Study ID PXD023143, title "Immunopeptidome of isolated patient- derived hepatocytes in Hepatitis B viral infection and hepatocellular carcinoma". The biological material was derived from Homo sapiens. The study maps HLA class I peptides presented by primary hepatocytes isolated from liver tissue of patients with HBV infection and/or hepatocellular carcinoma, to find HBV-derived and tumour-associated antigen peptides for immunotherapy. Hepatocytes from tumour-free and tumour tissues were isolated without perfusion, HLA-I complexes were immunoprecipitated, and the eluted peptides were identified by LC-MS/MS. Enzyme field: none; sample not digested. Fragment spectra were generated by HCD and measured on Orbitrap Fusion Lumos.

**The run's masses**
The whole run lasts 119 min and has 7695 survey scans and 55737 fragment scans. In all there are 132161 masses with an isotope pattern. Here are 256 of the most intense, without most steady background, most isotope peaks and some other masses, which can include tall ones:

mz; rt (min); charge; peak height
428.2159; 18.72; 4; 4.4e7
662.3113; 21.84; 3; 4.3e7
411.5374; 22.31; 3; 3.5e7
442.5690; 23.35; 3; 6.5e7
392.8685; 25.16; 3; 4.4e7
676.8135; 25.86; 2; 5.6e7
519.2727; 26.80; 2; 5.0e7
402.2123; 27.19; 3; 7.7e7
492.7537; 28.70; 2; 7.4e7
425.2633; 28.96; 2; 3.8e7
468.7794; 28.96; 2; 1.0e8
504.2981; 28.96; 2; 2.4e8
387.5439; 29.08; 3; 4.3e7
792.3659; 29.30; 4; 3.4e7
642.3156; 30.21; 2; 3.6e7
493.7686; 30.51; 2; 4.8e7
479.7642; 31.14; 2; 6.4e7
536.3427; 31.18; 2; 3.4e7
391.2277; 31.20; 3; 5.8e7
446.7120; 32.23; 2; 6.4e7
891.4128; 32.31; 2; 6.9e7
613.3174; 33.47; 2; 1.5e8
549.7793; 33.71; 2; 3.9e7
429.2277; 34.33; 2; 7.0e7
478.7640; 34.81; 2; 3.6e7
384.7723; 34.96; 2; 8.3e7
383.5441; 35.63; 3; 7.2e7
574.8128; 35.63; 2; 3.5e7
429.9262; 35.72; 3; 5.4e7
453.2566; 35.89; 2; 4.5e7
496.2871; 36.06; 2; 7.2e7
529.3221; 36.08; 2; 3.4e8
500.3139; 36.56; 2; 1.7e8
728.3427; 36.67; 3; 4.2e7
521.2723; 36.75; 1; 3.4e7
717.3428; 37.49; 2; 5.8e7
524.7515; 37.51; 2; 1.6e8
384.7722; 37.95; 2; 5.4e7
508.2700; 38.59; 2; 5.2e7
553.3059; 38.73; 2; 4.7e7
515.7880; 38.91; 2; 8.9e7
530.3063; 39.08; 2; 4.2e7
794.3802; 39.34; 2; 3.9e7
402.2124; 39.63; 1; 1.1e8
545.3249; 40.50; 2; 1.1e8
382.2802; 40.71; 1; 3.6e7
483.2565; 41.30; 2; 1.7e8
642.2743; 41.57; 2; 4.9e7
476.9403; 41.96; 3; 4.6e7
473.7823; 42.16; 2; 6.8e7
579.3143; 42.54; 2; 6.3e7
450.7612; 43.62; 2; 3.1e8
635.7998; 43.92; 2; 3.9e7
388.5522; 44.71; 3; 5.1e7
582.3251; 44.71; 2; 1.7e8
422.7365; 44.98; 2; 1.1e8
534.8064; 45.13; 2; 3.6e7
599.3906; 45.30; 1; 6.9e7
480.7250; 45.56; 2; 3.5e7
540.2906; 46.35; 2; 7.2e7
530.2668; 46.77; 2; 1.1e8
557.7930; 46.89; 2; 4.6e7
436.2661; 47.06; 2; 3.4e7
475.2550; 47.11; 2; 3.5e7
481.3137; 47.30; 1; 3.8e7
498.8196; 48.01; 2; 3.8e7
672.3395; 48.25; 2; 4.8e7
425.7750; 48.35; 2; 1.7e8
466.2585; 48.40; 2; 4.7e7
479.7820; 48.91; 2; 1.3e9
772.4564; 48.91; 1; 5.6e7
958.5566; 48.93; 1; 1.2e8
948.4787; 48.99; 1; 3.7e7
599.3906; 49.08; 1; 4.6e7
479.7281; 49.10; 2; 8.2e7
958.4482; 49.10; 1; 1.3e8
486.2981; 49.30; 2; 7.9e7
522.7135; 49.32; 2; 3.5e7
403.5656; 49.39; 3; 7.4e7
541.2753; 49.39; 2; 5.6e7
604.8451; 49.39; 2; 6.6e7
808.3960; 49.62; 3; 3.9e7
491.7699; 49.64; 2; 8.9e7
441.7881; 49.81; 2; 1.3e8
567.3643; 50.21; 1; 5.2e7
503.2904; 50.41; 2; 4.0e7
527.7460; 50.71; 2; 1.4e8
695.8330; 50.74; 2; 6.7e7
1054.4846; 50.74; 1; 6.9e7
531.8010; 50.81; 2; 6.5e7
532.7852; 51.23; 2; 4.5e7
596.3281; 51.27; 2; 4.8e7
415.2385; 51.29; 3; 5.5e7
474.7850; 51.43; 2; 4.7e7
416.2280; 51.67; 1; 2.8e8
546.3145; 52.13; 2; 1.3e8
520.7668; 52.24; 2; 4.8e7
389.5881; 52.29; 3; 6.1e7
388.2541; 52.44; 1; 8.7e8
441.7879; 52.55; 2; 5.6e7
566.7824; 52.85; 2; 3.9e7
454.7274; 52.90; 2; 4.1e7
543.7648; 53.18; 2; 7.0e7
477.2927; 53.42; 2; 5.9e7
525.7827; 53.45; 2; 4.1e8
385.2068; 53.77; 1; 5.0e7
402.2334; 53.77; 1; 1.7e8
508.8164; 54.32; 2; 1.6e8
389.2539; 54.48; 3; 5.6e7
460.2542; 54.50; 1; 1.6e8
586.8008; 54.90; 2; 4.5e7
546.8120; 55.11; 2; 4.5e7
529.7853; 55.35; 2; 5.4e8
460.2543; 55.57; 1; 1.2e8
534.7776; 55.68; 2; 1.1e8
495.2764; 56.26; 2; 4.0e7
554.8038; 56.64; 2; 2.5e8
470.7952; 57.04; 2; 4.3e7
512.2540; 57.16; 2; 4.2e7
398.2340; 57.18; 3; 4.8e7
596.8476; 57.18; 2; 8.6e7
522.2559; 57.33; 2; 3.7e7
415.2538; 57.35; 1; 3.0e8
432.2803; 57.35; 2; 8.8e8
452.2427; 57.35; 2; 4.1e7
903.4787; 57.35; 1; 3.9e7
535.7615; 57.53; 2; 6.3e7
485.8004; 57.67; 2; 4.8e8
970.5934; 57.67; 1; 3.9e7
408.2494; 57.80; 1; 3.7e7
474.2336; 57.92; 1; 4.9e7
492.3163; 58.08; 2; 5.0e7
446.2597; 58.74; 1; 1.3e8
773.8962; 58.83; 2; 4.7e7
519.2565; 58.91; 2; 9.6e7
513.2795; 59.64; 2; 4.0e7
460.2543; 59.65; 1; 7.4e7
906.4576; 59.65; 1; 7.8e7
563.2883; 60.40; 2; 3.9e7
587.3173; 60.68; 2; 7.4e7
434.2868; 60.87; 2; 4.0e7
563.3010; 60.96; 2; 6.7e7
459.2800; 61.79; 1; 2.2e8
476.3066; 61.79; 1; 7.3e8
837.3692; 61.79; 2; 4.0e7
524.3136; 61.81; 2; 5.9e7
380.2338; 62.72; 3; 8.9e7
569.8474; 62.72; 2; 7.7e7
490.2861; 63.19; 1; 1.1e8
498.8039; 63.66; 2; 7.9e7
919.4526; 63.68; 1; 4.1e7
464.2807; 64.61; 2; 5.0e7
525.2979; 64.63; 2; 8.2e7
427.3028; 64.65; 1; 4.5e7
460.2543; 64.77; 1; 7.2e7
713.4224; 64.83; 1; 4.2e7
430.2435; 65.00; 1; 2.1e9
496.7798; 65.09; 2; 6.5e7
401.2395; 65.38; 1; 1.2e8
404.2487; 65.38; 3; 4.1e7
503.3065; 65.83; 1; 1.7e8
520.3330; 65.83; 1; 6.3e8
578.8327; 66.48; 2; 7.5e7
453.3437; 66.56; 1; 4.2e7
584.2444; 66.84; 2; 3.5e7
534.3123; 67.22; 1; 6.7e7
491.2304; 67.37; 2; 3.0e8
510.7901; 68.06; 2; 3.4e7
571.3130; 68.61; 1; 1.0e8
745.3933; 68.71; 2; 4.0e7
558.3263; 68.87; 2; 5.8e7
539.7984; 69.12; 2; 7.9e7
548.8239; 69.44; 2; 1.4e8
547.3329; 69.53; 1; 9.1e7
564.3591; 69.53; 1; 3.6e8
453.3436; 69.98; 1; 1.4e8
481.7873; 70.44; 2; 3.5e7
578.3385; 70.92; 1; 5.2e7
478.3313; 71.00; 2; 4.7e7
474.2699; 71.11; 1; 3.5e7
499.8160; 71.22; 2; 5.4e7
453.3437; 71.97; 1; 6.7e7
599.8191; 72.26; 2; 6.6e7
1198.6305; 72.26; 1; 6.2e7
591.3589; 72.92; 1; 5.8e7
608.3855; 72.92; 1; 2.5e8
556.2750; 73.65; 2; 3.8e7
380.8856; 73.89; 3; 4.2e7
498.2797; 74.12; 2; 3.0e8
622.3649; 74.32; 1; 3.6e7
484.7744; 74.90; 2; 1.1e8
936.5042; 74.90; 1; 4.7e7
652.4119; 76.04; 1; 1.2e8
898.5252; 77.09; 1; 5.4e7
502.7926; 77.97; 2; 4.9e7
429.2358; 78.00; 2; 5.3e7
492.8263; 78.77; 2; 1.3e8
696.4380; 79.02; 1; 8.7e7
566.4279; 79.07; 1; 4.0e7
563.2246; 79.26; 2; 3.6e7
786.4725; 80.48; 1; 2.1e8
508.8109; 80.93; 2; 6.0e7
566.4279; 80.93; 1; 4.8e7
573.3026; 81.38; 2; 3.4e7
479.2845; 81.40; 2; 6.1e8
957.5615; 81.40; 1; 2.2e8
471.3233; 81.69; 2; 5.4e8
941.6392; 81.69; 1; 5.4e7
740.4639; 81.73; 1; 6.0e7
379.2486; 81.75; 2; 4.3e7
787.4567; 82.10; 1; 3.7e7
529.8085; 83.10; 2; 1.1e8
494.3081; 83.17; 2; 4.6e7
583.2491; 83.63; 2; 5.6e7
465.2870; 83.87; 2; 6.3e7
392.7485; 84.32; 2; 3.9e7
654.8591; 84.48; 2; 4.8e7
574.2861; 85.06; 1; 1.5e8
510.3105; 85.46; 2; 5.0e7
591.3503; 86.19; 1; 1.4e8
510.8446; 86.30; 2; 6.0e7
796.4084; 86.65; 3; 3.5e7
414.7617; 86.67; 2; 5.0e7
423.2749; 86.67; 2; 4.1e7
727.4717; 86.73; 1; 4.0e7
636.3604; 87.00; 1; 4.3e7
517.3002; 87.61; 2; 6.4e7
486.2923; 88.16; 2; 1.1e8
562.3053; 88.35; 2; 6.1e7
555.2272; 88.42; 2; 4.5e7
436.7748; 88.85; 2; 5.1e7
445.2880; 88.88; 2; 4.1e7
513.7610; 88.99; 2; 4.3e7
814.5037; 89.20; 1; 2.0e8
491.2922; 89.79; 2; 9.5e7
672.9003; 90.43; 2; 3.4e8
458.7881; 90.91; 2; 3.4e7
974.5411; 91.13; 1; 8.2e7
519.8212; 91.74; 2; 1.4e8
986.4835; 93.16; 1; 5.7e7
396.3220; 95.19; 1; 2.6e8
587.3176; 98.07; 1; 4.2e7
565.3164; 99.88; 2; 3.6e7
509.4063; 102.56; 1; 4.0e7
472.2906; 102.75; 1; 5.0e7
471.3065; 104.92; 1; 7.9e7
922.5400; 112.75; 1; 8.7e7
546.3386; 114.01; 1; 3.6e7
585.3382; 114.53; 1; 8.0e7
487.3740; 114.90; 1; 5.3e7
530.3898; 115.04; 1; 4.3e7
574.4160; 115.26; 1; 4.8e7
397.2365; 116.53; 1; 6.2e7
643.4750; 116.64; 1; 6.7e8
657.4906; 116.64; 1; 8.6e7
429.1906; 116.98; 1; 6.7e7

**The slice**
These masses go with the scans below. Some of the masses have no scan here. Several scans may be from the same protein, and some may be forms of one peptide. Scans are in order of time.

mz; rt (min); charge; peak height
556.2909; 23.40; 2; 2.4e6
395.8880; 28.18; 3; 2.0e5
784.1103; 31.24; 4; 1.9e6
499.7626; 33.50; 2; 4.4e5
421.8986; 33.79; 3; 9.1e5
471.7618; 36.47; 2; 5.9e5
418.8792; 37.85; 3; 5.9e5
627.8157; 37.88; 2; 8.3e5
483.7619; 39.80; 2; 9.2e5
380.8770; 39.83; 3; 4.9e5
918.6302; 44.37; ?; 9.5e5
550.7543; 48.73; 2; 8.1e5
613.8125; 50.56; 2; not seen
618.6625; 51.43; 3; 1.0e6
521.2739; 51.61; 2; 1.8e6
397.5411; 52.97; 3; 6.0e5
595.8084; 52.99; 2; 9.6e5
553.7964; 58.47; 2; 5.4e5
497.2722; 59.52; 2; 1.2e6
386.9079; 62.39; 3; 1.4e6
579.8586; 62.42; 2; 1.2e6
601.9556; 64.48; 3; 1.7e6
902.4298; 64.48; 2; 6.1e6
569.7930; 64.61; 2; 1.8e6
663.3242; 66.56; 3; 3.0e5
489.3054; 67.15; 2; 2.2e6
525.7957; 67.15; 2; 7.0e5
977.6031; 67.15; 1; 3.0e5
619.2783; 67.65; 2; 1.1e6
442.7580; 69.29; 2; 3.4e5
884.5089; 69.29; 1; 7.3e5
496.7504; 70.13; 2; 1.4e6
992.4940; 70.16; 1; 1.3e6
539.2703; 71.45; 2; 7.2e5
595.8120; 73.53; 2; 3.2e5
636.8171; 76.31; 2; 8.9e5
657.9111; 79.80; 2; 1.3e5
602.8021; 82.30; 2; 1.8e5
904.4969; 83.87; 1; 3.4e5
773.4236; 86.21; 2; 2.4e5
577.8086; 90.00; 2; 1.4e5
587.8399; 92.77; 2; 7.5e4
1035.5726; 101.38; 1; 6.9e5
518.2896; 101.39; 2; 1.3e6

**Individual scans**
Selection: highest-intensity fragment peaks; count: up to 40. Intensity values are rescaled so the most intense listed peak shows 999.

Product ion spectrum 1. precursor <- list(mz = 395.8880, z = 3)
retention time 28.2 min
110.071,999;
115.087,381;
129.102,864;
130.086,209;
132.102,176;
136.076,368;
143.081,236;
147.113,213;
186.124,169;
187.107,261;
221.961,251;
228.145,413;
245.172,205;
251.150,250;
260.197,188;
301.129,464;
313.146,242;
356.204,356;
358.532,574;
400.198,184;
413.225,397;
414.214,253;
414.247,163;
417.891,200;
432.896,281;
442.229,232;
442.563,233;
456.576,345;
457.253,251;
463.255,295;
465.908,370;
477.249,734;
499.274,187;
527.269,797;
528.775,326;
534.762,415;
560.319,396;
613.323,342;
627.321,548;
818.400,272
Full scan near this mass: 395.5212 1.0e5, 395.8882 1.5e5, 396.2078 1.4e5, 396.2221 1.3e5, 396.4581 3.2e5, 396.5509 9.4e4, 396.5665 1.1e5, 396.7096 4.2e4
Fragment annotation:
y1+ +K	147.113
y2+ +L	260.197
y4+ +YH	560.319
b2+ +RA	228.145
b3+ +Q	356.204
b4+ +G	413.225
b5+ +N	527.269
y1-H2O+	129.102
y1-NH3+	130.086
a5+	499.274
internal-VYH	400.198
internal-YHL	414.214
imm(H)	110.071
imm(Y)	136.076
Peptide call: RAQGNVYHLK
Confidence: near certain
Source protein: LIM domain transcription factor LMO4 (LMO4, P61968)

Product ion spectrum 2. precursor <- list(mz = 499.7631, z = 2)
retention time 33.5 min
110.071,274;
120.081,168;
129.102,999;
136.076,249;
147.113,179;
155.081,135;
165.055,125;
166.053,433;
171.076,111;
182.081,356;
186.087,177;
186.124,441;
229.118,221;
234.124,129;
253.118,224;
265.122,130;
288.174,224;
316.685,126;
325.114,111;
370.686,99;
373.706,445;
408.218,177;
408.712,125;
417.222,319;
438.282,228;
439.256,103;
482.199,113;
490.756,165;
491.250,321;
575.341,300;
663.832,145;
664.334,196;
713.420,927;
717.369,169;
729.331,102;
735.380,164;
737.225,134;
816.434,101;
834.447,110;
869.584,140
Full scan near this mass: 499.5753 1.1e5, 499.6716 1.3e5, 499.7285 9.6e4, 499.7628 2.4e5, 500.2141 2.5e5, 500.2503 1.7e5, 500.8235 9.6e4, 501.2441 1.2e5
Fragment annotation:
y2+ +SF	253.118
y7+	729.331
b4+	438.282
b5+ +H	575.341
b5++	288.174
b6++ +G	316.685
b7++ +N	373.706
b8++ +S	417.222
b8-H2O++	408.218
b8-NH3++	408.712
parent-H2O++	490.756
parent-NH3++	491.250
imm(H)	110.071
imm(F)	120.081
Peptide call: RIPAHGNSF
Confidence: near certain
Source protein: Cortactin-binding protein 2 (CTTNBP2, Q8WZ74)

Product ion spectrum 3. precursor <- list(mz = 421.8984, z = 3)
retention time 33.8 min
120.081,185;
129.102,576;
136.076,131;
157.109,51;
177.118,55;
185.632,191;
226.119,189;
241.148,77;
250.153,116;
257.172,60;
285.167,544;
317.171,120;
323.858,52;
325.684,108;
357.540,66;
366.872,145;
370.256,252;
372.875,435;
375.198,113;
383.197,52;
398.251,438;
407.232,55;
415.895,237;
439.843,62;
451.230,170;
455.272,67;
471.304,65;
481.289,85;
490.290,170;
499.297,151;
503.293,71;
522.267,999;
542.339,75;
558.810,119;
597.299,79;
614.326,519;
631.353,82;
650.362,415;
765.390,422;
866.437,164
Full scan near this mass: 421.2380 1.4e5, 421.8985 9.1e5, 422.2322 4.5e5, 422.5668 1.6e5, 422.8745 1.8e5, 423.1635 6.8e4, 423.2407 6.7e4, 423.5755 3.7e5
Fragment annotation:
y3+ +REF	451.230
y3++	226.119
y4+ +A	522.267
y5+ +K	650.362
y5++	325.684
y6+ +D	765.390
y6++	383.197
y7+ +T	866.437
b2+ +RQ	285.167
b3+ +I	398.251
b4+ +T	499.297
b4++	250.153
b5+ +D	614.326
b7++ +KA	407.232
y5-NH3++	317.171
b4-H2O+	481.289
b4-H2O++	241.148
b5-NH3+	597.299
a2+	257.172
a3+	370.256
a4+	471.304
parent-H2O+++	415.895
imm(F)	120.081
Peptide call: RQITDKAREF
Confidence: near certain
Source protein: Splicing factor 3B subunit 1 (SF3B1, O75533)

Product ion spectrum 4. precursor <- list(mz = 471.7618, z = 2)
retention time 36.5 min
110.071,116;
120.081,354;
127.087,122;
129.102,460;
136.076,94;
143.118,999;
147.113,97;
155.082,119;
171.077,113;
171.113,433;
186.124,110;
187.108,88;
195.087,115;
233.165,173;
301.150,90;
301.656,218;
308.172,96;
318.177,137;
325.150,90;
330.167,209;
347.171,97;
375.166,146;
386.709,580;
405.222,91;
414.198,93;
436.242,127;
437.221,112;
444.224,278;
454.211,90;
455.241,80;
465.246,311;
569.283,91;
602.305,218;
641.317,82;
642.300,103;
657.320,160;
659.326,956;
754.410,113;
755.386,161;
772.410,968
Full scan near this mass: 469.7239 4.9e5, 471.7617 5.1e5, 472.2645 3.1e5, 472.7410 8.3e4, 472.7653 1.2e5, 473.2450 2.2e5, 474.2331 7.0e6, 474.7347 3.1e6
Fragment annotation:
y1+ +K	147.113
y3+ +NG	318.177
y4+ +F	465.246
y5+ +H	602.305
y5++	301.656
y6+ +G	659.326
y6++	330.167
y7+ +I	772.410
y7++	386.709
y8++ +V	436.242
b2+ +AV	171.113
y1-H2O+	129.102
y2-H2O+	186.124
y2-NH3+	187.108
y3-NH3+	301.150
y6-NH3+	642.300
y7-NH3+	755.386
a2+	143.118
internal-GH	195.087
internal-IGH	308.172
internal-IGHF	455.241
imm(H)	110.071
imm(F)	120.081
Peptide call: AVIGHFNGK
Confidence: near certain
Source protein: RNA-binding motif, single-stranded-interacting protein 1 (RBMS1, P29558)

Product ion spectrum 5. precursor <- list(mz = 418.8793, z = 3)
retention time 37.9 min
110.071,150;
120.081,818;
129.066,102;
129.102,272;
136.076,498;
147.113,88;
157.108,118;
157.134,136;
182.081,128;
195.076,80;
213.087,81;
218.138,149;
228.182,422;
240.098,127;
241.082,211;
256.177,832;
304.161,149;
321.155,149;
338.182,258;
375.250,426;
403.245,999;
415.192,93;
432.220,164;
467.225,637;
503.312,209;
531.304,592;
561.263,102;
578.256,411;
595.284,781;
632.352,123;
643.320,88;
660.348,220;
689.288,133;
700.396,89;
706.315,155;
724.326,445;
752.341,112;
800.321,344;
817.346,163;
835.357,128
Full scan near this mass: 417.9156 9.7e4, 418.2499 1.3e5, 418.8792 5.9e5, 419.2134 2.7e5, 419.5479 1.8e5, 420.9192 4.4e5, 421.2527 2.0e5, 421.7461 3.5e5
Fragment annotation:
y1+ +Y	182.081
y2+ +R	338.182
y3+ +E	467.225
y4+ +Q	595.284
y5+ +E	724.326
b2+ +RV	256.177
b3+ +F	403.245
b4+ +Q	531.304
b5+ +E	660.348
y2-NH3+	321.155
y4-NH3+	578.256
y5-H2O+	706.315
y6-NH3+	835.357
b2-NH3++	120.081
b5-NH3+	643.320
a2+	228.182
a3+	375.250
a4+	503.312
a5+	632.352
imm(Y)	136.076
Peptide call: RVFQEQERY
Confidence: near certain
Source protein: Nuclear factor related to kappa-B-binding protein (NFRKB, Q6P4R8)

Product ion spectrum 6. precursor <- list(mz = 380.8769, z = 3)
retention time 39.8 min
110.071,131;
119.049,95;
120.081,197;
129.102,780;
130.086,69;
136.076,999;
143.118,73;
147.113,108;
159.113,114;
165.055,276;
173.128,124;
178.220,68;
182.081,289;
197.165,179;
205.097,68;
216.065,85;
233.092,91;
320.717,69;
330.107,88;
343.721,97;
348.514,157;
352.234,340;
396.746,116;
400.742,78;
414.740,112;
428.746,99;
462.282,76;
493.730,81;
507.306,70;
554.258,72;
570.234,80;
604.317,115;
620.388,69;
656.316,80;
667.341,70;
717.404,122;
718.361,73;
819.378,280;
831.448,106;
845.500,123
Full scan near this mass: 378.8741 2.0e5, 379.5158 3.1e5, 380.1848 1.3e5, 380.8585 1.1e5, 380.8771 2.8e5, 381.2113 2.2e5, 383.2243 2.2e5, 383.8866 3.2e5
Fragment annotation:
y1+ +Y	182.081
b7+	845.500
b7-NH3++	414.740
imm(Y)	136.076
Peptide call: KIYRGINNY
Confidence: very likely
Source protein: E3 ubiquitin-protein ligase RNF113A (RNF113A, O15541)

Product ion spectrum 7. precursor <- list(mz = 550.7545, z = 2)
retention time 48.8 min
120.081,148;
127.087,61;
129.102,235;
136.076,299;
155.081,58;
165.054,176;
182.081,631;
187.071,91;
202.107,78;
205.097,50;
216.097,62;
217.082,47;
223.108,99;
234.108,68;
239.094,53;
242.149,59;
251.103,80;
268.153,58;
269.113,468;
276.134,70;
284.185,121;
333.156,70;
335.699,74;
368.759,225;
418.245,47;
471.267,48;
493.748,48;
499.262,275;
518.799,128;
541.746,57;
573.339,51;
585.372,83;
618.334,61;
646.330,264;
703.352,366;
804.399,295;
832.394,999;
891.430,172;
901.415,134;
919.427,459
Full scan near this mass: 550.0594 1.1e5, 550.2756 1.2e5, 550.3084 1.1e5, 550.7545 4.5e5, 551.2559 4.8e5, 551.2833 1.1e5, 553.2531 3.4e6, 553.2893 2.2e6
Fragment annotation:
y1+ +Y	182.081
y2+ +S	269.113
b4+	499.262
b5+ +F	646.330
b6+ +G	703.352
b7+ +E	832.394
b8+ +S	919.427
y2-H2O+	251.103
b8-H2O+	901.415
a4+	471.267
a5+	618.334
a7+	804.399
a8+	891.430
parent-H2O++	541.746
internal-GE	187.071
internal-FG	205.097
internal-ES	217.082
imm(F)	120.081
imm(Y)	136.076
Peptide call: RVNEFGESY
Confidence: near certain
Source protein: Lipid scramblase CLPTM1L (CLPTM1L, Q96KA5)

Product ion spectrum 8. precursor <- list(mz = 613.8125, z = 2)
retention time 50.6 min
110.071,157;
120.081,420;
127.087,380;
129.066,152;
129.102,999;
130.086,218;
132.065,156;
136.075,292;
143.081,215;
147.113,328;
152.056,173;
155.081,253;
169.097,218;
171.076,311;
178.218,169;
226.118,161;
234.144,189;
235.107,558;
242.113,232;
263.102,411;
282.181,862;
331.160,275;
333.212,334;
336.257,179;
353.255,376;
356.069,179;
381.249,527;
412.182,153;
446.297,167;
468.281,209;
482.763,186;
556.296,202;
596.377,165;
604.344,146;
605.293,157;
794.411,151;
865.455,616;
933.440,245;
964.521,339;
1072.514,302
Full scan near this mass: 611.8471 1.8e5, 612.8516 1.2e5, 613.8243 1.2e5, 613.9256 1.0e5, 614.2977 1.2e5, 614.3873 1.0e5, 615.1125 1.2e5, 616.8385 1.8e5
Fragment annotation:
y1+ +K	147.113
y7+	794.411
y8+ +A	865.455
y9+ +V	964.521
y9++	482.763
y10++ +F	556.296
b2+ +DF	263.102
b9+	933.440
y1-H2O+	129.102
y1-NH3+	130.086
a2+	235.107
parent-NH3++	605.293
imm(F)	120.081
Peptide call: DFVADRAGTFK
Confidence: near certain
Source protein: Isocitrate dehydrogenase [NADP], mitochondrial (IDH2, P48735)

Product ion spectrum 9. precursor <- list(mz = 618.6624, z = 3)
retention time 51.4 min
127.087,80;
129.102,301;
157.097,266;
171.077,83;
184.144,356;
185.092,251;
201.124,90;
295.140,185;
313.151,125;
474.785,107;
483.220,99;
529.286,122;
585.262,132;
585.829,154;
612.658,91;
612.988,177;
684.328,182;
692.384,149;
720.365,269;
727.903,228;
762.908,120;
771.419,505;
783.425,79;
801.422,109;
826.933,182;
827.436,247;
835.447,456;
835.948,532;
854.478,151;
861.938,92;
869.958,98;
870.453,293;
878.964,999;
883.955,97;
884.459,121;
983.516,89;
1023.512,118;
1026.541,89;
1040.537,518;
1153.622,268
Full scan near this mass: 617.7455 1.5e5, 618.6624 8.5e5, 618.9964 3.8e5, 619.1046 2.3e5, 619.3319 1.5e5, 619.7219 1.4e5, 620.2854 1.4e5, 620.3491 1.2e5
Fragment annotation:
y8+	983.516
y9+ +G	1040.537
y10+ +L	1153.622
y9-NH3+	1023.512
parent-H2O+++	612.658
parent-H2O+++ isotope	612.988
Peptide call: AQLCERLGKIRDAAYF
Confidence: very likely
Source protein: TPR and ankyrin repeat-containing protein 1 (TRANK1, O15050)

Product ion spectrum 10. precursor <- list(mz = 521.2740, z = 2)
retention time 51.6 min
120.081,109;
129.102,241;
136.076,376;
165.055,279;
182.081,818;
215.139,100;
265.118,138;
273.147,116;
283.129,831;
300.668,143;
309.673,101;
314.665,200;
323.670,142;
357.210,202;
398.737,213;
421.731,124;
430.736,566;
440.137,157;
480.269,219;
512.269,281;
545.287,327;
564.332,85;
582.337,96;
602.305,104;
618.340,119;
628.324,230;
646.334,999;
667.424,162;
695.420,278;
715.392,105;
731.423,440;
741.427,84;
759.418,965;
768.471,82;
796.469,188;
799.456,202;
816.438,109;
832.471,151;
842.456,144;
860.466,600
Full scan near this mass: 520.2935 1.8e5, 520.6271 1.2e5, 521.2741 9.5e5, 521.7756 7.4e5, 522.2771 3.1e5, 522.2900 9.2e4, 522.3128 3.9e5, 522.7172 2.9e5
Fragment annotation:
y1+ +Y	182.081
y2+ +T	283.129
b5+	545.287
b5++	273.147
b6+ +T	646.334
b6++	323.670
b7+ +L	759.418
b8+ +T	860.466
b8++	430.736
y2-H2O+	265.118
b6-CH4SO+	582.337
b6-H2O+	628.324
b6-H2O++	314.665
b7-CH4SO+	695.420
b8-CH4SO+	796.469
b8-H2O+	842.456
b8-H2O++	421.731
a6+	618.340
a7+	731.423
a8+	832.471
parent-H2O++	512.269
internal-TL	215.139
imm(Y)	136.076
Peptide call: RLAGM(ox)TLTY
Confidence: near certain
Source protein: RNA-binding motif, single-stranded-interacting protein 1 (RBMS1, P29558)

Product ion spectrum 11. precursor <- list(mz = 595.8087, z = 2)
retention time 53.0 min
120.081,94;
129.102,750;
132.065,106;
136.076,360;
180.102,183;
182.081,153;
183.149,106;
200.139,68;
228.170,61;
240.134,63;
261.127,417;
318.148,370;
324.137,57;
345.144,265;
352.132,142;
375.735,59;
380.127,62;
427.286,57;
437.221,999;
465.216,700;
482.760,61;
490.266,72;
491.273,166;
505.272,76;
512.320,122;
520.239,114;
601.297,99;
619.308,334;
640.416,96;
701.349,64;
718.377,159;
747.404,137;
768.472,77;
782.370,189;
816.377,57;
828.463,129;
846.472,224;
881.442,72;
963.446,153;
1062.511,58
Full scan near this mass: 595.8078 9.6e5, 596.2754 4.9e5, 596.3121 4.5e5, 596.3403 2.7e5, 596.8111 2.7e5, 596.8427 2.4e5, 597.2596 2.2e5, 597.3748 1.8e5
Fragment annotation:
y1+ +Y	182.081
y2+ +Y	345.144
y5+ +EKV	701.349
y6+ +D	816.377
y7+ +F	963.446
y8+ +V	1062.511
b2+ +KV	228.170
b4+ +FD	490.266
b5+ +E	619.308
b6+ +K	747.404
b7+ +V	846.472
b8++ +Y	505.272
b5-H2O+	601.297
b7-H2O+	828.463
internal-FDEK	520.239
imm(F)	120.081
imm(Y)	136.076
Peptide call: KVFDEKVYY
Confidence: near certain
Source protein: Heme-binding protein 2 (HEBP2, Q9Y5Z4)

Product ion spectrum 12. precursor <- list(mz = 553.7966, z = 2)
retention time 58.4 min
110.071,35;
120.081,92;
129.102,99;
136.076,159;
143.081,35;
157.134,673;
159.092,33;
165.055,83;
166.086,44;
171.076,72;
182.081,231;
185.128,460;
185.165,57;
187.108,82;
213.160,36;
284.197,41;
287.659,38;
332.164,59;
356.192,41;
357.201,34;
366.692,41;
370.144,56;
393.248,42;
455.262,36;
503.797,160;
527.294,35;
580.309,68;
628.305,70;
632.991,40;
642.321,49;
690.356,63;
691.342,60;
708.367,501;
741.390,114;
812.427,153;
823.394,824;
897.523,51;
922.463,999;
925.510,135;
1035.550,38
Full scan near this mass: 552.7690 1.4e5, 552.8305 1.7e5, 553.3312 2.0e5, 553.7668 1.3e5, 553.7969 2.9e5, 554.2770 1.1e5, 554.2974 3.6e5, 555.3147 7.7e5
Fragment annotation:
y1+ +Y	182.081
y4+ +REL	580.309
y5+ +Q	708.367
y6+ +D	823.394
y7+ +V	922.463
y8+ +L	1035.550
b2+ +AL	185.128
b3+ +V	284.197
b7+	812.427
b8+ +L	925.510
y5-H2O+	690.356
y5-NH3+	691.342
a2+	157.134
internal-LV-CO	185.165
internal-LV	213.160
internal-QREL	527.294
imm(Y)	136.076
Peptide call: ALVDQRELY
Confidence: near certain
Source protein: Trafficking protein particle complex subunit 2-like protein (TRAPPC2L, Q9UL33)

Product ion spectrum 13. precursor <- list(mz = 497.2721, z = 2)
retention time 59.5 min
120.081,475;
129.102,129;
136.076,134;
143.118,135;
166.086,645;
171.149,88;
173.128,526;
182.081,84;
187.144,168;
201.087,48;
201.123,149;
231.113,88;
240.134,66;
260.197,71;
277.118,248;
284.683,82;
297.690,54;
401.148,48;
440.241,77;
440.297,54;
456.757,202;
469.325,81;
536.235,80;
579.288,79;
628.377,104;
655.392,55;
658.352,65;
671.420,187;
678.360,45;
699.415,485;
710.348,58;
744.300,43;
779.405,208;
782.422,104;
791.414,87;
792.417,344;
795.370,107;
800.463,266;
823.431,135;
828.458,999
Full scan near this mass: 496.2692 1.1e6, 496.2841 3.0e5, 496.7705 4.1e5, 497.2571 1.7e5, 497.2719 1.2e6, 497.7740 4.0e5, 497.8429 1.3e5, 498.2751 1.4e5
Fragment annotation:
y1+ +F	166.086
y6+	710.348
y7+ +I	823.431
b4+	440.297
b6+ +ST	628.377
b7+ +A	699.415
b8+ +E	828.458
y2-H2O+	277.118
y5-H2O+	536.235
a2+	143.118
a7+	671.420
a8+	800.463
internal-AE	201.087
imm(F)	120.081
Peptide call: GLIRSTAEF
Confidence: near certain
Source protein: Bromodomain-containing protein 8 (BRD8, Q9H0E9)

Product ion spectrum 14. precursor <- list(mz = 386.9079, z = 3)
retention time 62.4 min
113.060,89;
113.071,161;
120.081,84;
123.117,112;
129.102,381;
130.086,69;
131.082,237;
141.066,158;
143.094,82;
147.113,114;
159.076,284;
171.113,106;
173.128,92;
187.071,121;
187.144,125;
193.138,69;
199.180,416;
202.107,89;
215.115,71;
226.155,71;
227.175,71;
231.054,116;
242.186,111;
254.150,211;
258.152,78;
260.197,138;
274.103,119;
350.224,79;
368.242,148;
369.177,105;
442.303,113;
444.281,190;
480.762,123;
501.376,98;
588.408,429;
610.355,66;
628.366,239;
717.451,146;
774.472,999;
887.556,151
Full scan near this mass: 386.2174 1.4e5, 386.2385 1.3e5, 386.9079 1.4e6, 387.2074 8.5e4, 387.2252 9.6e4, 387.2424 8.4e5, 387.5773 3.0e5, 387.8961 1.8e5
Fragment annotation:
y1+ +K	147.113
y2+ +L	260.197
y4+ +LK	501.376
y5+ +S	588.408
y6+ +E	717.451
y7+ +G	774.472
y8+ +L	887.556
y8++	444.281
b2+ +GT	159.076
y1-H2O+	129.102
y1-NH3+	130.086
y2-H2O+	242.186
y6-H2O++	350.224
b2-H2O+	141.066
b3-H2O+	254.150
a2+	131.082
internal-LG	171.113
internal-GE	187.071
internal-LL-CO	199.180
internal-LL	227.175
internal-GES	274.103
internal-SLKL	442.303
Peptide call: GTLLGESLKLK
Confidence: near certain
Source protein: TIP41-like protein (TIPRL, O75663)

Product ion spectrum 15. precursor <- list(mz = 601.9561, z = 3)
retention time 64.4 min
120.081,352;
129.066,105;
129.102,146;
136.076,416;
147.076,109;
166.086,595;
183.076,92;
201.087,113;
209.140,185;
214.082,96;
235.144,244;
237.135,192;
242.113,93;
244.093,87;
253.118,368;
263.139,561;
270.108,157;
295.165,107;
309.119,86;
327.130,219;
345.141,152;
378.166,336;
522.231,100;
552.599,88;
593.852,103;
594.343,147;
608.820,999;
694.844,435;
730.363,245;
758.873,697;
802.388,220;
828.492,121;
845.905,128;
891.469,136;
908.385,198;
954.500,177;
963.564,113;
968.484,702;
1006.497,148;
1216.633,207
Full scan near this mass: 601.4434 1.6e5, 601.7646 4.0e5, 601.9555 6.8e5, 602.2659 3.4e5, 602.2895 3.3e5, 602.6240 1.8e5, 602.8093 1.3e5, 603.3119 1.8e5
Fragment annotation:
y1+ +F	166.086
y2+ +P	263.139
y8+	891.469
y9+ +D	1006.497
y11+ +PL	1216.633
y11++	608.820
y13++ +GD	694.844
y14++ +A	730.363
y15++ +G	758.873
y16++ +S	802.388
y17++ +S	845.905
b2+ +(ac)-AS	201.087
b4+ +SG	345.141
b2-H2O+	183.076
b3-H2O+	270.108
b4-H2O+	327.130
internal-GA	129.066
internal-AGD	244.093
imm(F)	120.081
Peptide call: (ac)-ASSGAGDPLDSKRGEAPF
Confidence: near certain
Source protein: Cytochrome c oxidase assembly factor 3 homolog, mitochondrial (COA3, Q9Y2R0)

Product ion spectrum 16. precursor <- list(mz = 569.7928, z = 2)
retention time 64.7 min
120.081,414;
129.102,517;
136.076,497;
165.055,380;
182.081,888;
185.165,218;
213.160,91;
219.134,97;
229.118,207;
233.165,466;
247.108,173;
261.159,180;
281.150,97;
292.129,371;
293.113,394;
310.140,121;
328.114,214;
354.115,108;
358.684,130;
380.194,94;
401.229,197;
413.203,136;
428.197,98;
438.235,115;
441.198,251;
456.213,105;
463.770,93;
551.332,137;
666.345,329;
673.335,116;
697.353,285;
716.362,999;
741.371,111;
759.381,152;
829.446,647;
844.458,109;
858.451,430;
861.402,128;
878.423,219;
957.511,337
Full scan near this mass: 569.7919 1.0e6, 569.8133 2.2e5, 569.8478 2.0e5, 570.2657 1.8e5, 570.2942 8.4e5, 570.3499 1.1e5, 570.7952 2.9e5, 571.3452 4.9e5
Fragment annotation:
y1+ +Y	182.081
y2+ +Q	310.140
y7+	878.423
b2+ +FL	261.159
b6+	716.362
b6++	358.684
b7+ +I	829.446
b8+ +Q	957.511
y2-H2O+	292.129
y2-NH3+	293.113
y7-NH3+	861.402
a2+	233.165
internal-DI	229.118
internal-PDD	328.114
internal-PDDI	441.198
internal-KPDD	456.213
imm(F)	120.081
imm(Y)	136.076
Peptide call: FLKPDDIQY
Confidence: near certain
Source protein: Splicing factor 3B subunit 1 (SF3B1, O75533)

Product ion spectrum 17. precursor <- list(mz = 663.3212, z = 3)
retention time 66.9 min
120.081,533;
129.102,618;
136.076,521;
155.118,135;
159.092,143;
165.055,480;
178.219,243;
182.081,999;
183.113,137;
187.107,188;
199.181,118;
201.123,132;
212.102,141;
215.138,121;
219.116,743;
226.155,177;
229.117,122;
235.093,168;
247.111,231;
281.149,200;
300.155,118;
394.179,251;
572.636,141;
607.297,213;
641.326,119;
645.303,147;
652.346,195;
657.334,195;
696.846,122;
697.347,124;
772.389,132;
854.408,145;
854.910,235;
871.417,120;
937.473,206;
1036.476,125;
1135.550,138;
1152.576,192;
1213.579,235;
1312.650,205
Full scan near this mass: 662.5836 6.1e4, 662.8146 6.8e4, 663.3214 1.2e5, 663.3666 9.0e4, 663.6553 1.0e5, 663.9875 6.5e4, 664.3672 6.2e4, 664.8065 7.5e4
Fragment annotation:
y1+ +Y	182.081
y2+ +V	281.149
y15++	871.417
b2+ +M(ox)V	247.111
b3+ +F	394.179
b10+	1036.476
b11+ +V	1135.550
b13++ +KE	696.846
b15++ +WE	854.408
b2-CH4SO+	183.113
a2+	219.116
internal-EV-CO	201.123
internal-PK	226.155
internal-EV	229.117
imm(F)	120.081
imm(Y)	136.076
imm(W)	159.092
b13++ isotope	697.347
b15++ isotope	854.910
Peptide call: M(ox)VFTPKDGSGVKEWEVY
Confidence: very likely
Source protein: Isocitrate dehydrogenase [NADP], mitochondrial (IDH2, P48735)

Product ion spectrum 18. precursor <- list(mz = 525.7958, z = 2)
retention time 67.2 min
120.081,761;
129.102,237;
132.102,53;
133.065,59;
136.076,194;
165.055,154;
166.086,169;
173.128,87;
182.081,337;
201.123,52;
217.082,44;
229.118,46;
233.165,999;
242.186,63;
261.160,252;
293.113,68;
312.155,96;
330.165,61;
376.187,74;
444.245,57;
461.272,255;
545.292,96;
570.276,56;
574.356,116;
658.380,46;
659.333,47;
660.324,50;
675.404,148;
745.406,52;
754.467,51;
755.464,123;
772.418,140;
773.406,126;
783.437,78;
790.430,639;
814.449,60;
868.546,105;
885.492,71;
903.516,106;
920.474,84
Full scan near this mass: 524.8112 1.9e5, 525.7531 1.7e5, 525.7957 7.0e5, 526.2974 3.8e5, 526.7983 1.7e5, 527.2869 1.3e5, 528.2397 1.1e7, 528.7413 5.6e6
Fragment annotation:
y1+ +L	132.102
y4+ +KSN	461.272
y5+ +I	574.356
y6+ +T	675.404
y7+ +D	790.430
y8+ +L	903.516
b2+ +FL	261.160
b3+ +D	376.187
y2-NH3+	229.118
y4-NH3+	444.245
y6-NH3+	658.380
y7-H2O+	772.418
y7-NH3+	773.406
a2+	233.165
internal-DT	217.082
internal-IK	242.186
internal-LDT-H2O	312.155
internal-LDT	330.165
imm(F)	120.081
Peptide call: FLDTIKSNL
Confidence: near certain
Source protein: Isocitrate dehydrogenase [NADP], mitochondrial (IDH2, P48735)

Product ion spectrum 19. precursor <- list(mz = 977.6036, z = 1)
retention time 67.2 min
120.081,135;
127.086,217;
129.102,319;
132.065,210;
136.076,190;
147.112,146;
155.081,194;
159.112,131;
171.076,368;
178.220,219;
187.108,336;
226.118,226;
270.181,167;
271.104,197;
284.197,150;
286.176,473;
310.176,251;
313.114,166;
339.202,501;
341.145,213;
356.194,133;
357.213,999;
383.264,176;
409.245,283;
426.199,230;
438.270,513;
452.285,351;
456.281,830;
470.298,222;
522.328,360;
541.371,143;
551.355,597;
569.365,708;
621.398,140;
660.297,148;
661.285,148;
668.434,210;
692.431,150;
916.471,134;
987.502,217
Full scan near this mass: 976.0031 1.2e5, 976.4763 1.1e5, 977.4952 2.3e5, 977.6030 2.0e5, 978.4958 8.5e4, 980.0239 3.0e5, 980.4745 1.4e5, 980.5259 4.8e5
Fragment annotation:
y1+ +K	147.112
y2+ +Y	310.176
y3+ +V	409.245
y4+ +L	522.328
y5+ +V	621.398
y6+ +A	692.431
b2+ +SV	187.108
b3+ +V	286.176
b4+ +A	357.213
b5+ +V	456.281
b6+ +L	569.365
b7+ +V	668.434
y1-H2O+	129.102
b4-H2O+	339.202
b5-H2O+	438.270
b6-H2O+	551.355
a2+	159.112
a6+	541.371
internal-VVA	270.181
internal-AVL	284.197
internal-VAVL	383.264
imm(Y)	136.076
Peptide call: SVVAVLVYK
Confidence: near certain
Source protein: Toll-like receptor 4 (TLR4, O00206)

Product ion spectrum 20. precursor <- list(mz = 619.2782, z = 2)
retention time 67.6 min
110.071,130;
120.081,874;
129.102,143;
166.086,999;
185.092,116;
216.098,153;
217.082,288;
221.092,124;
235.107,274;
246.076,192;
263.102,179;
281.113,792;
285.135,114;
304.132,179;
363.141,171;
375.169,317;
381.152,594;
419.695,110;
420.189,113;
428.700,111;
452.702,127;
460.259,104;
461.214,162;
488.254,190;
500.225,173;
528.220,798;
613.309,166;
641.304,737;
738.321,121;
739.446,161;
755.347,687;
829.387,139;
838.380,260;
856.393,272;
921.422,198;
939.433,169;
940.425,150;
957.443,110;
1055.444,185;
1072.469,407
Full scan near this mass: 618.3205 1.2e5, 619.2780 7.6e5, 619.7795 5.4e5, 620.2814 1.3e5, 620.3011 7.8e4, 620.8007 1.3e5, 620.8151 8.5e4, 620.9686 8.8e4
Fragment annotation:
y1+ +F	166.086
y2+ +D	281.113
b3+ +NEH	381.152
b4+ +F	528.220
b5+ +L	641.304
b6+ +N	755.347
b7+ +T	856.393
b7++	428.700
b8+ +T	957.443
b9+ +D	1072.469
y2-H2O+	263.102
b3-H2O+	363.141
b6-NH3+	738.321
b7-H2O+	838.380
b7-H2O++	419.695
b7-NH3++	420.189
b8-H2O+	939.433
b9-NH3+	1055.444
a2+	216.098
a4+	500.225
a5+	613.309
internal-TD	217.082
internal-HF	285.135
imm(H)	110.071
imm(F)	120.081
Peptide call: NEHFLNTTDF
Confidence: near certain
Source protein: Isocitrate dehydrogenase [NADP], mitochondrial (IDH2, P48735)

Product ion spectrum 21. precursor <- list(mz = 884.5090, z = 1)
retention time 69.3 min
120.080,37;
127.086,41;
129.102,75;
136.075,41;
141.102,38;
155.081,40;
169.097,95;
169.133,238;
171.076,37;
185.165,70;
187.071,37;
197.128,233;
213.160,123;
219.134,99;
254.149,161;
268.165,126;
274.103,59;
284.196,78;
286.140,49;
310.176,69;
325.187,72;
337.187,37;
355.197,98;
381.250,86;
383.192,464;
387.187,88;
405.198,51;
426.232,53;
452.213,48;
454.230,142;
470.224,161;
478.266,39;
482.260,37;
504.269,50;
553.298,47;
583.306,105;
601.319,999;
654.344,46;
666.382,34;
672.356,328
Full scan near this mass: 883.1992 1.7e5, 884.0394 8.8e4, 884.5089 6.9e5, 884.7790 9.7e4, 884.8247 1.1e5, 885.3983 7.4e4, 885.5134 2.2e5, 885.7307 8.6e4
Fragment annotation:
y2+ +SL	219.134
y4+ +GE	405.198
y5+ +V	504.269
y6+ +P	601.319
y7+ +A	672.356
b2+ +VI	213.160
b3+ +A	284.196
b4+ +P	381.250
b7+ +VGE	666.382
y4-H2O+	387.187
y6-H2O+	583.306
y7-H2O+	654.344
a2+	185.165
internal-AP-CO	141.102
internal-AP	169.097
internal-PV-CO	169.133
internal-GE	187.071
internal-PV	197.128
internal-PVG	254.149
internal-APV	268.165
internal-GES	274.103
internal-VGE	286.140
internal-APVG	325.187
internal-PVGE	383.192
internal-PVGES	470.224
Peptide call: VIAPVGESL
Confidence: near certain
Source protein: DnaJ homolog subfamily C member 15 (DNAJC15, Q9Y5T4)

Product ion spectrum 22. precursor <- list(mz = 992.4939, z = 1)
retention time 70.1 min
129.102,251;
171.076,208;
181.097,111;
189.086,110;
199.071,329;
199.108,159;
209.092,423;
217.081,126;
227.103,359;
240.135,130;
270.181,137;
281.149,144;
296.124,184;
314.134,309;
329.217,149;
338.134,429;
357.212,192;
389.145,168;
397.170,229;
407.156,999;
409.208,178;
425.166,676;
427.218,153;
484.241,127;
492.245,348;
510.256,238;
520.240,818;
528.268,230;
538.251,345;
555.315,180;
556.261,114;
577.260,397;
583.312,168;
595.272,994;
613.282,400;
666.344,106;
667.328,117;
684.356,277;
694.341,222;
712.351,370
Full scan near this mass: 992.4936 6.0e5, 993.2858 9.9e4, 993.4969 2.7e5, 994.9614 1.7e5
Fragment annotation:
y2+ +VY	281.149
b2+ +EP	227.103
b5+ +ESL	556.261
b6+ +G	613.282
b7+ +V	712.351
b4-H2O+	425.166
b5-H2O+	538.251
b6-H2O+	595.272
b7-H2O+	694.341
a2+	199.108
a5+	528.268
a7+	684.356
internal-LGV	270.181
internal-PES-H2O	296.124
internal-PES	314.134
internal-SLGV	357.212
internal-PESL	427.218
internal-PESLG	484.241
internal-PESLGV	583.312
Peptide call: EPESLGVVY
Confidence: near certain
Source protein: E3 ubiquitin-protein ligase RNF113A (RNF113A, O15541)

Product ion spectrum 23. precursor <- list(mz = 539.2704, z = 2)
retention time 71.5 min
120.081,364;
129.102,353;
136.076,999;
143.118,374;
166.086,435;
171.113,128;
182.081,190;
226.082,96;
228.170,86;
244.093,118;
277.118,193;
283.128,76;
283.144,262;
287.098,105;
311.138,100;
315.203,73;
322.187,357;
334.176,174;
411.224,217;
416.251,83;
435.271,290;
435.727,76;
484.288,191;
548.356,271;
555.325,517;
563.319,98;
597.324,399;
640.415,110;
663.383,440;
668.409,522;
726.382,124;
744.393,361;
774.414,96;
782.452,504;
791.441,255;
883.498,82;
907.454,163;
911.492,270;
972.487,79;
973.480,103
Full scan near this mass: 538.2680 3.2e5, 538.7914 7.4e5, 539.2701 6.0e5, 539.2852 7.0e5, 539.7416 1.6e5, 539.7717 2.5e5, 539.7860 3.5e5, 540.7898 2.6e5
Fragment annotation:
y1+ +F	166.086
y2+ +R	322.187
y3+ +I	435.271
y4+ +L	548.356
y5+ +D	663.383
y6+ +Q	791.441
b3+ +DGN	287.098
y6-NH3+	774.414
imm(F)	120.081
Peptide call: DGNQDLIRF
Confidence: near certain
Source protein: Isocitrate dehydrogenase [NADP], mitochondrial (IDH2, P48735)

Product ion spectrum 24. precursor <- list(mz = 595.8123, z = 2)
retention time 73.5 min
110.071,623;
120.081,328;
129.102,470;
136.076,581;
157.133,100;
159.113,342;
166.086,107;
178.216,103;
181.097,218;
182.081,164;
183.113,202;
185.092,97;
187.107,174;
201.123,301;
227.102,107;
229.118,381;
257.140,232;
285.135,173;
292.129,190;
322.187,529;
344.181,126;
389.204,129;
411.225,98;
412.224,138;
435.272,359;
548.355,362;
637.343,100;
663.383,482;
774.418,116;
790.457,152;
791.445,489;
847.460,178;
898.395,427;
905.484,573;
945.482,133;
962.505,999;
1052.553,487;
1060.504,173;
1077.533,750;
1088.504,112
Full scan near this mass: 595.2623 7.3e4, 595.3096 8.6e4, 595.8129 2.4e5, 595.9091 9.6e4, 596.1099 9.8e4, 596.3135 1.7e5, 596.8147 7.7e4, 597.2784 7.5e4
Against scan 23, the neutral mass is about 113.08 Da heavier. Recurring here: scan 23's y1+, y2+, y3+, y4+, y5+ and y6+.
Fragment annotation:
y1+ +F	166.086
y2+ +R	322.187
y3+ +I	435.272
y4+ +L	548.355
y5+ +D	663.383
y6+ +Q	791.445
y7+ +N	905.484
y8+ +G	962.505
y9+ +D	1077.533
b2+ +LD	229.118
y6-NH3+	774.418
y8-NH3+	945.482
y9-NH3+	1060.504
a2+	201.123
imm(F)	120.081
Peptide call: LDGNQDLIRF
Confidence: near certain
Source protein: Isocitrate dehydrogenase [NADP], mitochondrial (IDH2, P48735)

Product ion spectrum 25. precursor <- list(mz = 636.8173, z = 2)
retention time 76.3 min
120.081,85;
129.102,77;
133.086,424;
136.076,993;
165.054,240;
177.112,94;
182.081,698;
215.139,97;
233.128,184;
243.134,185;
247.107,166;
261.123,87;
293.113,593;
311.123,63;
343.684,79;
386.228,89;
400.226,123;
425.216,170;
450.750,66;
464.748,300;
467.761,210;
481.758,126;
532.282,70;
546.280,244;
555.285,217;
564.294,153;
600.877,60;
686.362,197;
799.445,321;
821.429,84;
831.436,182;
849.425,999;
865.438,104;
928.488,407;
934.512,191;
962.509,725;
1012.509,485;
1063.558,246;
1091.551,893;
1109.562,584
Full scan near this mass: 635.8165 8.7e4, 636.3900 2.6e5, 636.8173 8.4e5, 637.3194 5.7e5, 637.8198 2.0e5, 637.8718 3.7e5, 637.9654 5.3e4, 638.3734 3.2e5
Fragment annotation:
y1+ +Y	182.081
y2+ +E	311.123
y7+	865.438
y8+ +F	1012.509
y9+ +P	1109.562
y9++	555.285
b2+ +YP	261.123
b4+ +FR	564.294
b7+ +VGE	849.425
b7++	425.216
b8+ +L	962.509
b8++	481.758
b9+ +E	1091.551
b9++	546.280
y2-H2O+	293.113
a2+	233.128
a7+	821.429
a8+	934.512
a9+	1063.558
internal-EL-CO	215.139
internal-EL	243.134
internal-PFRVGE	686.362
imm(F)	120.081
imm(Y)	136.076
Peptide call: YPFRVGELEY
Confidence: near certain
Source protein: TPR and ankyrin repeat-containing protein 1 (TRANK1, O15050)

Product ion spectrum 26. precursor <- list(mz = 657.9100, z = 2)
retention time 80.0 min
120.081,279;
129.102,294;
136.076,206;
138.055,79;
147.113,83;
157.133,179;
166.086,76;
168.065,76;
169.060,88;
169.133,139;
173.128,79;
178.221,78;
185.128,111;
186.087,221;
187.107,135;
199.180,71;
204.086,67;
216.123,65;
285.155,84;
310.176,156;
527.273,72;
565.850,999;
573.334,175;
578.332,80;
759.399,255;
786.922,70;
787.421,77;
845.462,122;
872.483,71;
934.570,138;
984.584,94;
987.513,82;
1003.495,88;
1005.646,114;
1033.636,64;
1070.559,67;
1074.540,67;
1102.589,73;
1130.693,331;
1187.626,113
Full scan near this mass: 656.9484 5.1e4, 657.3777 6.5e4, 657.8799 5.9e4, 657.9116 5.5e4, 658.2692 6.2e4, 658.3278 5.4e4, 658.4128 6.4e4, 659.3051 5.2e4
Fragment annotation:
y1+ +K	147.113
y2+ +Y	310.176
y7+	934.570
y8+ +V	1033.636
y9+ +P	1130.693
y9++	565.850
b2+ +AL	185.128
b9+	1005.646
y1-H2O+	129.102
a2+	157.133
imm(Y)	136.076
Peptide call: ALPVLERLIYK
Confidence: near certain
Source protein: Probable ATP-dependent RNA helicase DDX27 (DDX27, Q96GQ7)

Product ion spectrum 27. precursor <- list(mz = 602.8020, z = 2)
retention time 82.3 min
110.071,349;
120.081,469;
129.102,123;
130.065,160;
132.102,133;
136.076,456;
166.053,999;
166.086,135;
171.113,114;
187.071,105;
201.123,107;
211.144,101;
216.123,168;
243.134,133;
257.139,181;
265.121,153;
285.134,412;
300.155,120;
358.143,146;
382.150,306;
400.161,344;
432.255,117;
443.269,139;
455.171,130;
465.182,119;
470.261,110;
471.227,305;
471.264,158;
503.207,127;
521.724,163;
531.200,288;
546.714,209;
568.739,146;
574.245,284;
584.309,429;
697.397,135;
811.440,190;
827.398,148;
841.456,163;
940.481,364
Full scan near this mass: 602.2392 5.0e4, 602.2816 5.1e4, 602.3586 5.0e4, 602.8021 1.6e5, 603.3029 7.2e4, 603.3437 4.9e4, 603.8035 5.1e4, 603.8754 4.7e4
Fragment annotation:
y1+ +M(ox)	166.053
y2+ +V	265.121
b2+ +IP	211.144
b4+ +ME	471.227
b5+ +L	584.309
b6+ +I	697.397
b7+ +N	811.440
b8+ +E	940.481
y2-CH4SO+	201.123
internal-PME	358.143
internal-ELIN	470.261
Peptide call: IPMELINEVM(ox)
Confidence: near certain
Source protein: Histone acetyltransferase KAT2B (KAT2B, Q92831)

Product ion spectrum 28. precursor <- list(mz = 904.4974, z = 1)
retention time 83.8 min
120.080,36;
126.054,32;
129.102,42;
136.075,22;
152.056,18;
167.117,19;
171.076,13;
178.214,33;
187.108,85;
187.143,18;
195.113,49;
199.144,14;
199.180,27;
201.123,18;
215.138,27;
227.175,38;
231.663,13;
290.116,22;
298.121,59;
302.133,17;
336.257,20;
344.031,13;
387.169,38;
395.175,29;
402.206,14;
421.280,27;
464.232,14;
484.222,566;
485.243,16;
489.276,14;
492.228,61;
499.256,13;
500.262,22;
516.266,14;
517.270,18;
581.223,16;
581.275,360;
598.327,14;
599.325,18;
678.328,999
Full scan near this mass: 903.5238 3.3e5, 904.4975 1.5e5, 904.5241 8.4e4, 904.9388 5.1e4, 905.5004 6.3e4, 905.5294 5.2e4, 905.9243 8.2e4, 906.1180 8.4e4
Fragment annotation:
y2+ +PA	187.108
y3+ +C	290.116
y4+ +P	387.169
y5+ +P	484.222
y6+ +P	581.275
y7+ +P	678.328
b2+ +LL	227.175
b4+ +PP	421.280
a2+	199.180
internal-PP-CO	167.117
internal-PP	195.113
internal-PPC	298.121
internal-PPPC	395.175
internal-PPPPC	492.228
Peptide call: LLPPPPCPA
Confidence: near certain
Source protein: Plasma alpha-L-fucosidase (FUCA2, Q9BTY2) (or a close relative)

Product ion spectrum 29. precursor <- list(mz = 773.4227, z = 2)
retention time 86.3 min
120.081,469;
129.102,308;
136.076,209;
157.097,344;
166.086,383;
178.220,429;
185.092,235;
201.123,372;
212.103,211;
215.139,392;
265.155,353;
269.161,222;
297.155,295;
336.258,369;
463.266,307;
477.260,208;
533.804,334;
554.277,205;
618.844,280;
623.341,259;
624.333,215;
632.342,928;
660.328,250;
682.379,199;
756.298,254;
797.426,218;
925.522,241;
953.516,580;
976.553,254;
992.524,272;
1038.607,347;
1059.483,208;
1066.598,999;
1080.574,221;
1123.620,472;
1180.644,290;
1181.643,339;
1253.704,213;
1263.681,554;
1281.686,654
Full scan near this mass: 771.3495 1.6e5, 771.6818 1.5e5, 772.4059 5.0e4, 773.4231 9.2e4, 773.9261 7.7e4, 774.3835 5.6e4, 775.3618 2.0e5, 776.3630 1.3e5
Fragment annotation:
y1+ +F	166.086
y2+ +V	265.155
y9+	976.553
b2+ +SP	185.092
b9+	953.516
b9++	477.260
b10+ +L	1066.598
b10++	533.804
b11+ +G	1123.620
b12+ +G	1180.644
b13+ +T	1281.686
b13-H2O+	1263.681
b13-H2O++	632.342
a2+	157.097
a9+	925.522
a10+	1038.607
internal-TV	201.123
internal-PN	212.103
internal-TI	215.139
imm(F)	120.081
b12+ isotope	1181.643
Peptide call: SPNGTIRNILGGTVF
Confidence: near certain
Source protein: Isocitrate dehydrogenase [NADP], mitochondrial (IDH2, P48735) (or a close relative)

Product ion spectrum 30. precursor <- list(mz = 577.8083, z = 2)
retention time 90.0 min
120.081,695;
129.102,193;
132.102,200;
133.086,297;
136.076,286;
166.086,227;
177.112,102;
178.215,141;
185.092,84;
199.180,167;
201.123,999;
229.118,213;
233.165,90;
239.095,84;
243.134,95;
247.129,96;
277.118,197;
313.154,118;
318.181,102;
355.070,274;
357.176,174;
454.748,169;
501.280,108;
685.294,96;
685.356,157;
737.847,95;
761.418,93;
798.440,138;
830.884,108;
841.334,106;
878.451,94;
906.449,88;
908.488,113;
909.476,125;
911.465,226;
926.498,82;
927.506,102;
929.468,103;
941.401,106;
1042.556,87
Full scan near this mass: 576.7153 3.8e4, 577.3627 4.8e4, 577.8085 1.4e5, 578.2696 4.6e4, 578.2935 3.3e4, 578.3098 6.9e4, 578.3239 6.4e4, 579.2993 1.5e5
Fragment annotation:
y1+ +L	132.102
y2+ +D	247.129
y5+ +KYF	685.356
y6+ +L	798.440
y7+ +Q	926.498
b2+ +DI	229.118
b3+ +Q	357.176
b6+ +LKY	761.418
b7+ +F	908.488
b7++	454.748
y7-NH3+	909.476
a2+	201.123
imm(F)	120.081
imm(Y)	136.076
Peptide call: DIQLKYFDL
Confidence: near certain
Source protein: Isocitrate dehydrogenase [NADP], mitochondrial (IDH2, P48735)

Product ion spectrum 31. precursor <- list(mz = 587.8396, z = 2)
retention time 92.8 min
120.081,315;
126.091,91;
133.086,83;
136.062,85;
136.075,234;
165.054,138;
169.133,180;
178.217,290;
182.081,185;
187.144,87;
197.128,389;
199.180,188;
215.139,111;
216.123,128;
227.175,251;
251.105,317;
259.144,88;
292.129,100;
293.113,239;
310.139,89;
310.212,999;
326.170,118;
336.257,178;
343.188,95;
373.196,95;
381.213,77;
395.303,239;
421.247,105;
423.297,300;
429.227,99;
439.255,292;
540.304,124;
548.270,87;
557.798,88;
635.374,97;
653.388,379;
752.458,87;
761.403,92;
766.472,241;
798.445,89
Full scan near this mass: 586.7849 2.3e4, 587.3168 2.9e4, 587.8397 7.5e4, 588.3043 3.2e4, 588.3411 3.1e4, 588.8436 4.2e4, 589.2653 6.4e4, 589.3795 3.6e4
Fragment annotation:
y1+ +Y	182.081
y2+ +Q	310.139
y5+ +LLV	635.374
b3+ +LPV	310.212
b4+ +E	439.255
b5+ +T	540.304
b6+ +L	653.388
b7+ +L	766.472
y2-H2O+	292.129
y2-NH3+	293.113
b4-H2O+	421.247
internal-PVE	326.170
imm(Y)	136.075
Peptide call: LPVETLLVQY
Confidence: near certain
Source protein: Proteasome adapter and scaffold protein ECM29 (ECPAS, Q5VYK3)

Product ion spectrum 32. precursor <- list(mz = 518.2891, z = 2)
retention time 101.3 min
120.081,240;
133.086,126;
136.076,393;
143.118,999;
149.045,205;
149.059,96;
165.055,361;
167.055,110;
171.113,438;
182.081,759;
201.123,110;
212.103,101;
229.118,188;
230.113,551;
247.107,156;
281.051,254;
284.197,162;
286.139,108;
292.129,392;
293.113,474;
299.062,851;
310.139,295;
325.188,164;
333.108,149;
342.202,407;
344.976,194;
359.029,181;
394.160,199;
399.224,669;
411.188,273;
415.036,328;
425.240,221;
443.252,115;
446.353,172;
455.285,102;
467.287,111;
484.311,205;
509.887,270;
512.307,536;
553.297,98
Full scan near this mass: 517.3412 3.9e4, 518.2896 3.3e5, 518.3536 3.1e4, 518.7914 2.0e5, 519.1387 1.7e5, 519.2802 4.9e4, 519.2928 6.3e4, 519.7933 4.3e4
Fragment annotation:
y1+ +Y	182.081
y2+ +Q	310.139
y3+ +T	411.188
b2+ +GL	171.113
b3+ +I	284.197
b4+ +D	399.224
b5+ +I	512.307
y2-H2O+	292.129
y2-NH3+	293.113
y3-NH3+	394.160
a2+	143.118
a5+	484.311
internal-ID-CO	201.123
internal-TQ-H2O	212.103
internal-ID	229.118
internal-TQ	230.113
internal-LID	342.202
internal-DILT	443.252
internal-LIDI	455.285
imm(Y)	136.076
Peptide call: GLIDILTQY
Confidence: near certain
Source protein: Phosphatidylinositol 5-phosphate 4-kinase type-2 gamma (PIP4K2C, Q8TBX8)

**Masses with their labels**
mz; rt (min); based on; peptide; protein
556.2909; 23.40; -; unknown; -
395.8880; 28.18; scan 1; RAQGNVYHLK; LMO4
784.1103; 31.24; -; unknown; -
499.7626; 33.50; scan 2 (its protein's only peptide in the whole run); RIPAHGNSF; CTTNBP2 (rests on one peptide)
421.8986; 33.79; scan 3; RQITDKAREF; SF3B1
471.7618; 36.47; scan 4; AVIGHFNGK; RBMS1
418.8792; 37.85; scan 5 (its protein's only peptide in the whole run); RVFQEQERY; NFRKB (rests on one peptide)
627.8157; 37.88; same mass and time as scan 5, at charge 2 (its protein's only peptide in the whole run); RVFQEQERY; NFRKB (rests on one peptide)
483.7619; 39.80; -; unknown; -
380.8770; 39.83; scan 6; KIYRGINNY; RNF113A
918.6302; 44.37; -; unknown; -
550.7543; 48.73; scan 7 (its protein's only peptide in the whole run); RVNEFGESY; CLPTM1L (rests on one peptide)
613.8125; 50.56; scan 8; DFVADRAGTFK; IDH2
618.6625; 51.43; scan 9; AQLCERLGKIRDAAYF; TRANK1
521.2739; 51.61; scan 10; RLAGM(ox)TLTY; RBMS1
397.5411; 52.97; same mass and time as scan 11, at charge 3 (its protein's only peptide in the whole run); KVFDEKVYY; HEBP2 (rests on one peptide)
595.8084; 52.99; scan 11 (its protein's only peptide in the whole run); KVFDEKVYY; HEBP2 (rests on one peptide)
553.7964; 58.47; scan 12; ALVDQRELY; TRAPPC2L
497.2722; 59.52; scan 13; GLIRSTAEF; BRD8
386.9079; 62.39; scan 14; GTLLGESLKLK; TIPRL
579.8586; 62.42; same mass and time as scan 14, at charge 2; GTLLGESLKLK; TIPRL
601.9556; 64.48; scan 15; (ac)-ASSGAGDPLDSKRGEAPF; COA3
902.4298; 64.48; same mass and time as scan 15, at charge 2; (ac)-ASSGAGDPLDSKRGEAPF; COA3
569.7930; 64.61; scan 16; FLKPDDIQY; SF3B1
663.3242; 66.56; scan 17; M(ox)VFTPKDGSGVKEWEVY; IDH2
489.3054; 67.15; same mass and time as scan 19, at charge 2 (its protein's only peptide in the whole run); SVVAVLVYK; TLR4 (rests on one peptide)
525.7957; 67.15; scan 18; FLDTIKSNL; IDH2
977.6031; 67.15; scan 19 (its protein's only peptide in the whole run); SVVAVLVYK; TLR4 (rests on one peptide)
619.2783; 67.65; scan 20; NEHFLNTTDF; IDH2
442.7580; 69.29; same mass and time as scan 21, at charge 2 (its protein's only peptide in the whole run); VIAPVGESL; DNAJC15 (rests on one peptide)
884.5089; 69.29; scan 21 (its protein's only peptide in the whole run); VIAPVGESL; DNAJC15 (rests on one peptide)
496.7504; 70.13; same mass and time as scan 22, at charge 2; EPESLGVVY; RNF113A
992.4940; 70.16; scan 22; EPESLGVVY; RNF113A
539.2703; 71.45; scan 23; DGNQDLIRF; IDH2
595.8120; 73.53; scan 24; LDGNQDLIRF; IDH2
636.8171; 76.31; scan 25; YPFRVGELEY; TRANK1
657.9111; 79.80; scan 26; ALPVLERLIYK; DDX27
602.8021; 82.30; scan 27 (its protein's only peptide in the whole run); IPMELINEVM(ox); KAT2B (rests on one peptide)
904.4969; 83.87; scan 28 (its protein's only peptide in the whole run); LLPPPPCPA; FUCA2 (or a close relative) (rests on one peptide)
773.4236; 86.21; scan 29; SPNGTIRNILGGTVF; IDH2 (or a close relative)
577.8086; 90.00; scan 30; DIQLKYFDL; IDH2
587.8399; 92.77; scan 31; LPVETLLVQY; ECPAS
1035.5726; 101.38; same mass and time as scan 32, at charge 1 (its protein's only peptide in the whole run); GLIDILTQY; PIP4K2C (rests on one peptide)
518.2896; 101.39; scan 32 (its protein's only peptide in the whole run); GLIDILTQY; PIP4K2C (rests on one peptide)

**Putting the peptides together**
- Scans 3 and 16: 2 peptides of Splicing factor 3B subunit 1 (SF3B1, O75533). These scans cover residues 466-474 and 517-526 of its 1304 residues.
- Scans 4 and 10: 2 peptides of RNA-binding motif, single-stranded-interacting protein 1 (RBMS1, P29558). These scans cover residues 196-204 and 251-259 of its 406 residues.
- Scans 6 and 22: 2 peptides of E3 ubiquitin-protein ligase RNF113A (RNF113A, O15541). These scans cover residues 92-100 and 151-159 of its 343 residues.
- Scans 8, 17, 18, 20, 23, 24, 29 and 30: 8 peptides of Isocitrate dehydrogenase [NADP], mitochondrial (IDH2, P48735). These scans cover residues 76-84, 134-148, 183-210, 385-394 and 428-445 of its 452 residues. 1 of the peptides could also come from a close relative.
- Scans 9 and 25: 2 peptides of TPR and ankyrin repeat-containing protein 1 (TRANK1, O15050). These scans cover residues 1006-1015 and 1787-1802 of its 2925 residues.